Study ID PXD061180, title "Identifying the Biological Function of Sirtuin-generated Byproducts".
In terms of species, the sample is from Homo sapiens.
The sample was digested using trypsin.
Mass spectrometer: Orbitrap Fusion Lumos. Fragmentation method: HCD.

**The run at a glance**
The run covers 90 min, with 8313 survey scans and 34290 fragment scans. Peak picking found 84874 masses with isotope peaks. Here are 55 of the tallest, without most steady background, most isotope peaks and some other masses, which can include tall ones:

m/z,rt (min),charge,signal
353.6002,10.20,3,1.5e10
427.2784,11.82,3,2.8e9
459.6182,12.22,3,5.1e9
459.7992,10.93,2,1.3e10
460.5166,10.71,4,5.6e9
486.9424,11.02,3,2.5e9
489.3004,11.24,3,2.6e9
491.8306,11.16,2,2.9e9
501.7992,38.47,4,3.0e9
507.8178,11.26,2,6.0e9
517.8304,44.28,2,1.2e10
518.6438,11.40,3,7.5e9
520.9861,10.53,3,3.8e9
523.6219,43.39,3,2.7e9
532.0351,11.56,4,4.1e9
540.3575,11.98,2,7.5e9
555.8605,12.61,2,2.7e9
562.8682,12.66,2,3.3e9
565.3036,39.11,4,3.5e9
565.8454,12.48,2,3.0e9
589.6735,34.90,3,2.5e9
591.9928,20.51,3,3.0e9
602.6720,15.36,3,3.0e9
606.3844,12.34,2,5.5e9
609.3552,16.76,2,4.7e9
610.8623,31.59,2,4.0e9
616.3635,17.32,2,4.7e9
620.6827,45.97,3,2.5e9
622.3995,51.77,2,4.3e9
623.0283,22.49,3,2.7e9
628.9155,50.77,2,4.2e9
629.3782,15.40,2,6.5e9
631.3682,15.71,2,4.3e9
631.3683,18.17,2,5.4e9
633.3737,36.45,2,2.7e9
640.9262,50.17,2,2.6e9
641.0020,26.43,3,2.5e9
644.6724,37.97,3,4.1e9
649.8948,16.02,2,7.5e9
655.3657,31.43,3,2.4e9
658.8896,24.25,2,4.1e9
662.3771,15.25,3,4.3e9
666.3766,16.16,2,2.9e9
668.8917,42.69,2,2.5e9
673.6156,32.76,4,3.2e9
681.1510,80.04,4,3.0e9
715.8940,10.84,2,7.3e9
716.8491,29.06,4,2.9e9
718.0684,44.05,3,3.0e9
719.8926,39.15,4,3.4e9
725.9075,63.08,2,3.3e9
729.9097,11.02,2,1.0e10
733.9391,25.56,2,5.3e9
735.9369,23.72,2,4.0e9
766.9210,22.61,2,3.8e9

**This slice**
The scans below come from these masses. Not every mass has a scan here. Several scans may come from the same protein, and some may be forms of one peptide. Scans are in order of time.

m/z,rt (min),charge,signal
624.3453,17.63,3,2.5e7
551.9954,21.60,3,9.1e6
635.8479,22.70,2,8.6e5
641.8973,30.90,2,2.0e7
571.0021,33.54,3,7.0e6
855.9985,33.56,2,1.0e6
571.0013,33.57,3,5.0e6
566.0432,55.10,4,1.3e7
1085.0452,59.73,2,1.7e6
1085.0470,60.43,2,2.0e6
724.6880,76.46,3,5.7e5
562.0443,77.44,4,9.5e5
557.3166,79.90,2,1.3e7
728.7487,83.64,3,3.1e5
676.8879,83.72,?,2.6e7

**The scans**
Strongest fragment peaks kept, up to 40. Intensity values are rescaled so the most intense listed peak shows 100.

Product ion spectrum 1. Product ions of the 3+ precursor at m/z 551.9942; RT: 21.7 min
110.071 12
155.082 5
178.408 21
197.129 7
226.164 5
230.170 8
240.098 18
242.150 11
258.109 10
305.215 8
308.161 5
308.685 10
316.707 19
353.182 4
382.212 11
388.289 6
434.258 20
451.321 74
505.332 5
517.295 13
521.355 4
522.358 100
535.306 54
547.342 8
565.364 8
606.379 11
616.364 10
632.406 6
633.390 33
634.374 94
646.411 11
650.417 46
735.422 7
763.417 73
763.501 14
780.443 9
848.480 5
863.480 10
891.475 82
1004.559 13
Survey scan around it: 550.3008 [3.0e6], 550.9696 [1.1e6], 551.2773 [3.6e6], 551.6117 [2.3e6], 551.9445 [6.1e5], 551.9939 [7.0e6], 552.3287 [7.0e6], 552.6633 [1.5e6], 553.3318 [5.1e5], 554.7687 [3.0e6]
Candidate peptides:
  [TMTpro]-ETVEQLQAK[TMTpro] - 99%
Source protein: Protein FAM76B (FAM76B, Q5HYJ3)
Assigned peaks: 451.321 [y1]; 226.164 [y1^2]; 522.358 [y2]; 650.417 [y3]; 763.501 [y4]; 434.258 [b1]; 535.306 [b2]; 634.374 [b3]; 763.417 [b4]; 891.475 [b5]; 1004.559 [b6]; 505.332 [y2-17]; 632.406 [y3-18]; 633.390 [y3-17]; 517.295 [b2-18]; 616.364 [b3-18]; 606.379 [a3]; 735.422 [a4]; 863.480 [a5]; 240.098 [int(EQ-18)]; 242.150 [int(QL)]; 258.109 [int(EQ)]; 305.215 [whole tag]

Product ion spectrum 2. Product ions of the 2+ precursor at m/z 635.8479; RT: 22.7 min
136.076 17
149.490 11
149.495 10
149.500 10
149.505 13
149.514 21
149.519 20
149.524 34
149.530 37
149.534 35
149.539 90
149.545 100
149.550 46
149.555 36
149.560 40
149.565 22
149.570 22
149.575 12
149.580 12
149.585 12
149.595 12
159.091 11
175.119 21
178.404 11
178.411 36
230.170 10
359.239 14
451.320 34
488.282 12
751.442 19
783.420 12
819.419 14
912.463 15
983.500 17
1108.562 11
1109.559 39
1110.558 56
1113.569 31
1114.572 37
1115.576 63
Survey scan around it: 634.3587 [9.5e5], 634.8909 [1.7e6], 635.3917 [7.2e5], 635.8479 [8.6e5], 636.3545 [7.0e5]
Candidate peptides:
  [TMTpro]-FTTEEALR - 75%
Source protein: Serine/threonine-protein kinase Chk2 (CHEK2, O96017), if the peptide is right
Assigned peaks: 175.119 [y1]; 359.239 [y3]; 488.282 [y4]; 819.419 [y7]; 783.420 [b4]; 912.463 [b5]; 983.500 [b6]

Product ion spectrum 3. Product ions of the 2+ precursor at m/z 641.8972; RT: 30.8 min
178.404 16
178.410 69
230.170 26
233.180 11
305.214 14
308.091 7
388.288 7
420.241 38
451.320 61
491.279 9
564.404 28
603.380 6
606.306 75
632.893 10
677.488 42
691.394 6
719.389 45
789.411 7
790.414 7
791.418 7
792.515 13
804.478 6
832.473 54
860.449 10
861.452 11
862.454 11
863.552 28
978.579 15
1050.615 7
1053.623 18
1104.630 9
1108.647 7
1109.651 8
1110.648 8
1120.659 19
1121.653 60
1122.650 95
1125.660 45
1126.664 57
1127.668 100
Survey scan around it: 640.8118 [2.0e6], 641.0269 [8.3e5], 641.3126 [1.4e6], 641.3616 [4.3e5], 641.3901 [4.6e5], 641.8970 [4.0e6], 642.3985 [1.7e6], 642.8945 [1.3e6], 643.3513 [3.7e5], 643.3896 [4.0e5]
Candidate peptides:
  [Acetyl]-MLRYLLK[TMTpro] - 30%
Source protein: Roundabout homolog 3 (ROBO3, Q96MS0), if the peptide is right
Assigned peaks: 451.320 [y1]; 564.404 [y2]; 677.488 [y3]; 606.306 [b4]; 719.389 [b5]; 832.473 [b6]; 691.394 [a5]; 804.478 [a6]; 632.893 [p-18^2]; 305.214 [whole tag]

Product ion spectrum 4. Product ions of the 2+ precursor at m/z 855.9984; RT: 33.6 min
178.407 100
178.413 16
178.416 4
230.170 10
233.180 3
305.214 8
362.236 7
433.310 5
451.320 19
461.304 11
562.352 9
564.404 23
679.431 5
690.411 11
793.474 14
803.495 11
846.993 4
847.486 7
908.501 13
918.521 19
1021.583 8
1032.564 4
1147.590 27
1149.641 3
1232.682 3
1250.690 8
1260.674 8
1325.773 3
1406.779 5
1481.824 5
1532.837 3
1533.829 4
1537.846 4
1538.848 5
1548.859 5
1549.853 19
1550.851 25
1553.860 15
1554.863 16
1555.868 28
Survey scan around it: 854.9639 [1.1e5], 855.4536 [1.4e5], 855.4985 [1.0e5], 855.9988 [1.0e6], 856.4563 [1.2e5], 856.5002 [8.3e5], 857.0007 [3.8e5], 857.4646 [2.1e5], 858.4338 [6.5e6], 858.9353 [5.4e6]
Candidate peptides:
  [TMTpro]-GVTQIDNDLK[TMTpro] - 99%
Source protein: V-type proton ATPase subunit C 1 (ATP6V1C1, P21283)
Assigned peaks: 451.320 [y1]; 564.404 [y2]; 679.431 [y3]; 793.474 [y4]; 908.501 [y5]; 1021.583 [y6]; 1149.641 [y7]; 1250.690 [y8]; 362.236 [b1]; 461.304 [b2]; 562.352 [b3]; 690.411 [b4]; 803.495 [b5]; 918.521 [b6]; 1032.564 [b7]; 1147.590 [b8]; 1260.674 [b9]; 1232.682 [y8-18]; 433.310 [a2]; 846.993 [p-18^2]; 847.486 [p-17^2]; 305.214 [whole tag]

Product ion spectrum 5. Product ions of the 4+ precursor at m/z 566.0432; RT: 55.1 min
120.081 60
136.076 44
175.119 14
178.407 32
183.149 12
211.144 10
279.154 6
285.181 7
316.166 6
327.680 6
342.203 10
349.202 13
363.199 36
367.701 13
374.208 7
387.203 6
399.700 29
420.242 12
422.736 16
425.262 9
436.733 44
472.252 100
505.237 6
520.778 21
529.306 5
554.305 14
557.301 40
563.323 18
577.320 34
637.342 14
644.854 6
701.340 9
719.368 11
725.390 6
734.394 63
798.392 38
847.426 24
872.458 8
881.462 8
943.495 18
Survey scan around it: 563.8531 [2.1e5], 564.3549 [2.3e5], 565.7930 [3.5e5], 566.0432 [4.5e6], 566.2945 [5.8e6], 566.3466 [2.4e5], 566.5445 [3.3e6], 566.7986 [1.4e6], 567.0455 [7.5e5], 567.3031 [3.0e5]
Candidate peptides:
  [TMTpro]-DHPAFAPLYFPM[Oxidation]ELHR - 99%
Source protein: Heme oxygenase 2 (HMOX2, P30519)
Assigned peaks: 175.119 [y1]; 425.262 [y3]; 554.305 [y4]; 701.340 [y5]; 798.392 [y6]; 399.700 [y6^2]; 420.242 [b1]; 557.301 [b2]; 279.154 [b2^2]; 327.680 [b3^2]; 725.390 [b4]; 363.199 [b4^2]; 872.458 [b5]; 436.733 [b5^2]; 943.495 [b6]; 472.252 [b6^2]; 520.778 [b7^2]; 577.320 [b8^2]; 637.342 [y5-64]; 734.394 [y6-64]; 367.701 [y6-64^2]; 881.462 [y7-64]; 529.306 [a2]; 183.149 [int(PL-28)]; 211.144 [int(PL)]; 316.166 [int(PAF)]; 374.208 [int(PLY)]; 387.203 [int(PAFA)]; 120.081 [Imm-F]; 136.076 [Imm-Y]

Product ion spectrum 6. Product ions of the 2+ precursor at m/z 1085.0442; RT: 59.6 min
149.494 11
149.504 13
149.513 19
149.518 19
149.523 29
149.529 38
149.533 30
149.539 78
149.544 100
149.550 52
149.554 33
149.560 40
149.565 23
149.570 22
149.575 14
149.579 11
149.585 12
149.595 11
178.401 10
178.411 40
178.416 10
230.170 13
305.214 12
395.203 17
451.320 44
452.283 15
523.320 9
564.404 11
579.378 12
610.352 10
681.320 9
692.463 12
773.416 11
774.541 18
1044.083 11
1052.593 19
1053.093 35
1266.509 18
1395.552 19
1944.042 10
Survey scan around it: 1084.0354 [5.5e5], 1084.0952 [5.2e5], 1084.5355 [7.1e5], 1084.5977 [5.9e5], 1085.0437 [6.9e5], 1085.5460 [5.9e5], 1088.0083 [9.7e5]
Candidate peptides:
  [TMTpro]-SC[Carbamidomethyl]EYC[Carbamidomethyl]FDEPLLK[TMTpro] - 90%
Source protein: Serine/threonine-protein kinase Chk2 (CHEK2, O96017)
Assigned peaks: 451.320 [y1]; 564.404 [y2]; 774.541 [y4]; 681.320 [b3]; 1266.509 [b7]; 1395.552 [b8]; 305.214 [whole tag]

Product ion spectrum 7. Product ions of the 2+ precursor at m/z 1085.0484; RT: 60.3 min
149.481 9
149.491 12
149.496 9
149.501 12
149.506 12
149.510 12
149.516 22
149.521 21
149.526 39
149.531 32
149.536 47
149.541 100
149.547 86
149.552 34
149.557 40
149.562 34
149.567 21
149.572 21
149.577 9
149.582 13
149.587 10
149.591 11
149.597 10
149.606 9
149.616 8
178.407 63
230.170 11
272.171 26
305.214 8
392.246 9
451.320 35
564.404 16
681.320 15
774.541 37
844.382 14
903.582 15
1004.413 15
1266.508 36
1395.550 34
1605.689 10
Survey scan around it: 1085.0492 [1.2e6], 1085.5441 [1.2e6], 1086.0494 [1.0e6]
Same precursor as scan 6. The peaks in common include that scan's b3, b7, b8, y1, y2 and y4.
Candidate peptides:
  [TMTpro]-SC[Carbamidomethyl]EYC[Carbamidomethyl]FDEPLLK[TMTpro] - 99%
Source protein: Serine/threonine-protein kinase Chk2 (CHEK2, O96017)
Assigned peaks: 451.320 [y1]; 564.404 [y2]; 774.541 [y4]; 903.582 [y5]; 392.246 [b1]; 681.320 [b3]; 844.382 [b4]; 1004.413 [b5]; 1266.508 [b7]; 1395.550 [b8]; 1605.689 [b10]; 305.214 [whole tag]

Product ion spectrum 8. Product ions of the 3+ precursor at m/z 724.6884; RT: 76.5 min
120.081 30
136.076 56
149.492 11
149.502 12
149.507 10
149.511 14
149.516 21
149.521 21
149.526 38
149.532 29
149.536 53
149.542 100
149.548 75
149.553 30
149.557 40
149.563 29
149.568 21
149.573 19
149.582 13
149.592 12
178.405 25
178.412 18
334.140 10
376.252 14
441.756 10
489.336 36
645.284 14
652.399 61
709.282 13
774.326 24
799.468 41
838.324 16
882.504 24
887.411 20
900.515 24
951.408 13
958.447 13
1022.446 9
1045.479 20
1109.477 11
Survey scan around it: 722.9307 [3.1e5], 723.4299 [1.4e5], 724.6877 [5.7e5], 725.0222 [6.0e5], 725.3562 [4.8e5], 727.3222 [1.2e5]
Candidate peptides:
  [TMTpro]-ALYFTYSALEEEM[Oxidation]ER - 99%
Source protein: Heme oxygenase 2 (HMOX2, P30519)
Assigned peaks: 709.282 [y5]; 838.324 [y6]; 951.408 [y7]; 1022.446 [y8]; 1109.477 [y9]; 376.252 [b1]; 489.336 [b2]; 652.399 [b3]; 799.468 [b4]; 900.515 [b5]; 645.284 [y5-64]; 774.326 [y6-64]; 887.411 [y7-64]; 958.447 [y8-64]; 1045.479 [y9-64]; 882.504 [b5-18]; 120.081 [Imm-F]; 136.076 [Imm-Y]

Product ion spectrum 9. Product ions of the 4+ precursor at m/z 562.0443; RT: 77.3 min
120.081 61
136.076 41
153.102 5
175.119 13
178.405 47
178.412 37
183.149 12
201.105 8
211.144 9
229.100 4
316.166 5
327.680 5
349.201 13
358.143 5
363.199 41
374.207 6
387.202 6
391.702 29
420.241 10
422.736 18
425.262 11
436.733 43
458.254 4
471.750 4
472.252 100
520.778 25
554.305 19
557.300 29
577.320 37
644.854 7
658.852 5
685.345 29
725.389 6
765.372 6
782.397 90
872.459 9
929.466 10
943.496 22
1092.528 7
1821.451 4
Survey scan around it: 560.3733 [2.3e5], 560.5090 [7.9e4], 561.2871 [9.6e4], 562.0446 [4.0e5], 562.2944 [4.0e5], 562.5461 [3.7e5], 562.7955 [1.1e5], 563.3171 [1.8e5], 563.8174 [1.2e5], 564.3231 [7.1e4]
Relative to scan 5, the neutral mass is about 16.00 Da lighter. The peaks in common include scan 5's b5^2, b6, b6^2, b7^2, b8^2, y1, y3 and y4. Moved by the same mass, divided by the ion's charge: scan 5's y5 to 685.345, y6 to 782.397, y6^2 to 391.702.
Candidate peptides:
  [TMTpro]-DHPAFAPLYFPMELHR - 99%
Source protein: Heme oxygenase 2 (HMOX2, P30519)
Assigned peaks: 175.119 [y1]; 425.262 [y3]; 554.305 [y4]; 685.345 [y5]; 782.397 [y6]; 391.702 [y6^2]; 929.466 [y7]; 1092.528 [y8]; 420.241 [b1]; 557.300 [b2]; 327.680 [b3^2]; 725.389 [b4]; 363.199 [b4^2]; 872.459 [b5]; 436.733 [b5^2]; 943.496 [b6]; 472.252 [b6^2]; 520.778 [b7^2]; 577.320 [b8^2]; 658.852 [b9^2]; 765.372 [y6-17]; 183.149 [int(PL-28)]; 201.105 [int(PM-28)]; 211.144 [int(PL)]; 229.100 [int(PM)]; 316.166 [int(PAF)]; 358.143 [int(PME)]; 374.207 [int(PLY)]; 387.202 [int(PAFA)]; 120.081 [Imm-F]; 136.076 [Imm-Y]

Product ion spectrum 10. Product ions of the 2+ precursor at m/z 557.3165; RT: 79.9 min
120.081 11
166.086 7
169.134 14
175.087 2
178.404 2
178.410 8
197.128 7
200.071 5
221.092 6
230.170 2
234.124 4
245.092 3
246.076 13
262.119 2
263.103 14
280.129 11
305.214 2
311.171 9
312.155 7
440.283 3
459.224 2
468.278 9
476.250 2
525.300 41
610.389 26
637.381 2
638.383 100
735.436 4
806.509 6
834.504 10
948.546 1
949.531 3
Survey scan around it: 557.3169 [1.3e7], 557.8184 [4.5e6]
Candidate peptides:
  [TMTpro]-YGLPVNF - 99%
Source protein: V-type proton ATPase subunit C 1 (ATP6V1C1, P21283) (or a close relative)
Assigned peaks: 166.086 [y1]; 280.129 [y2]; 476.250 [y4]; 468.278 [b1]; 525.300 [b2]; 638.383 [b3]; 735.436 [b4]; 834.504 [b5]; 948.546 [b6]; 262.119 [y2-18]; 263.103 [y2-17]; 459.224 [y4-17]; 440.283 [a1]; 610.389 [a3]; 806.509 [a5]; 169.134 [int(PV-28)]; 197.128 [int(PV)]; 311.171 [int(PVN)]; 120.081 [Imm-F]; 305.214 [whole tag]

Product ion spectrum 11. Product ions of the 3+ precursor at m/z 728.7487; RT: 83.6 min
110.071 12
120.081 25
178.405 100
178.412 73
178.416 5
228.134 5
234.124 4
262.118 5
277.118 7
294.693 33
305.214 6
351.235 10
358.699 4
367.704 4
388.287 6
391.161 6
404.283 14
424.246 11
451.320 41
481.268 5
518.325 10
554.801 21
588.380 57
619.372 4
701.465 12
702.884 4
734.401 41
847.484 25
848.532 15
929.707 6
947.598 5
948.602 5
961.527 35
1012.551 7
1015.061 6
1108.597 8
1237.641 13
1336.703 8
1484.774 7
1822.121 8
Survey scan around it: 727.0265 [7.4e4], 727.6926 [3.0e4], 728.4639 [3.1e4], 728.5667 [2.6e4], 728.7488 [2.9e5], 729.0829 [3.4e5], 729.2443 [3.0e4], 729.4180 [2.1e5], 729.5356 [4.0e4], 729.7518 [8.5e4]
Candidate peptides:
  [TMTpro]-VNTDINFEVFIHK[TMTpro] - 99%
Source protein: Ras-related GTP-binding protein D (RRAGD, Q9NQL2)
Assigned peaks: 451.320 [y1]; 588.380 [y2]; 294.693 [y2^2]; 701.465 [y3]; 351.235 [y3^2]; 848.532 [y4]; 947.598 [y5]; 404.283 [b1]; 518.325 [b2]; 619.372 [b3]; 734.401 [b4]; 847.484 [b5]; 961.527 [b6]; 1108.597 [b7]; 1237.641 [b8]; 1336.703 [b9]; 228.134 [int(IN)]; 234.124 [int(NF-28)]; 262.118 [int(NF)]; 277.118 [int(FE)]; 391.161 [int(NFE)]; 110.071 [Imm-H]; 120.081 [Imm-F]; 305.214 [whole tag]; 948.602 [y5 isotope]

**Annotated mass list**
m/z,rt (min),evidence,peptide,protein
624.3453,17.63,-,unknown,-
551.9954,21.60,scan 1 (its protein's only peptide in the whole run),[TMTpro]-ETVEQLQAK[TMTpro],FAM76B (rests on one peptide)
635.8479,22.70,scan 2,[TMTpro]-FTTEEALR (uncertain),"CHEK2, if the peptide is right"
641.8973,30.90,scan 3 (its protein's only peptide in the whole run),[Acetyl]-MLRYLLK[TMTpro] (only a guess),"ROBO3, if the peptide is right (rests on one peptide)"
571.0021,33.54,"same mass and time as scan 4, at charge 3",[TMTpro]-GVTQIDNDLK[TMTpro],ATP6V1C1
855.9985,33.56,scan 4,[TMTpro]-GVTQIDNDLK[TMTpro],ATP6V1C1
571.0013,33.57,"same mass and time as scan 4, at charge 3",[TMTpro]-GVTQIDNDLK[TMTpro],ATP6V1C1
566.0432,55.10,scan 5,[TMTpro]-DHPAFAPLYFPM[Oxidation]ELHR,HMOX2
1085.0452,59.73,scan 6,[TMTpro]-SC[Carbamidomethyl]EYC[Carbamidomethyl]FDEPLLK[TMTpro],CHEK2
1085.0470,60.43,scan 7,[TMTpro]-SC[Carbamidomethyl]EYC[Carbamidomethyl]FDEPLLK[TMTpro],CHEK2
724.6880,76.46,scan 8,[TMTpro]-ALYFTYSALEEEM[Oxidation]ER,HMOX2
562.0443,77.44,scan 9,[TMTpro]-DHPAFAPLYFPMELHR,HMOX2
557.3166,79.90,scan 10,[TMTpro]-YGLPVNF,ATP6V1C1 (or a close relative)
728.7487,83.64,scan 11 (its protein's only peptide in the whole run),[TMTpro]-VNTDINFEVFIHK[TMTpro],RRAGD (rests on one peptide)
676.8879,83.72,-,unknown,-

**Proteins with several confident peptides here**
- Scans 4 and 10: 2 peptides of V-type proton ATPase subunit C 1 (ATP6V1C1, P21283). These scans cover residues 128-137 and 310-316 of its 382 residues. 1 of the peptides could also come from a close relative.
- Scans 5, 8 and 9: 2 peptides of Heme oxygenase 2 (HMOX2, P30519). These scans cover residues 73-87 and 90-105 of its 316 residues.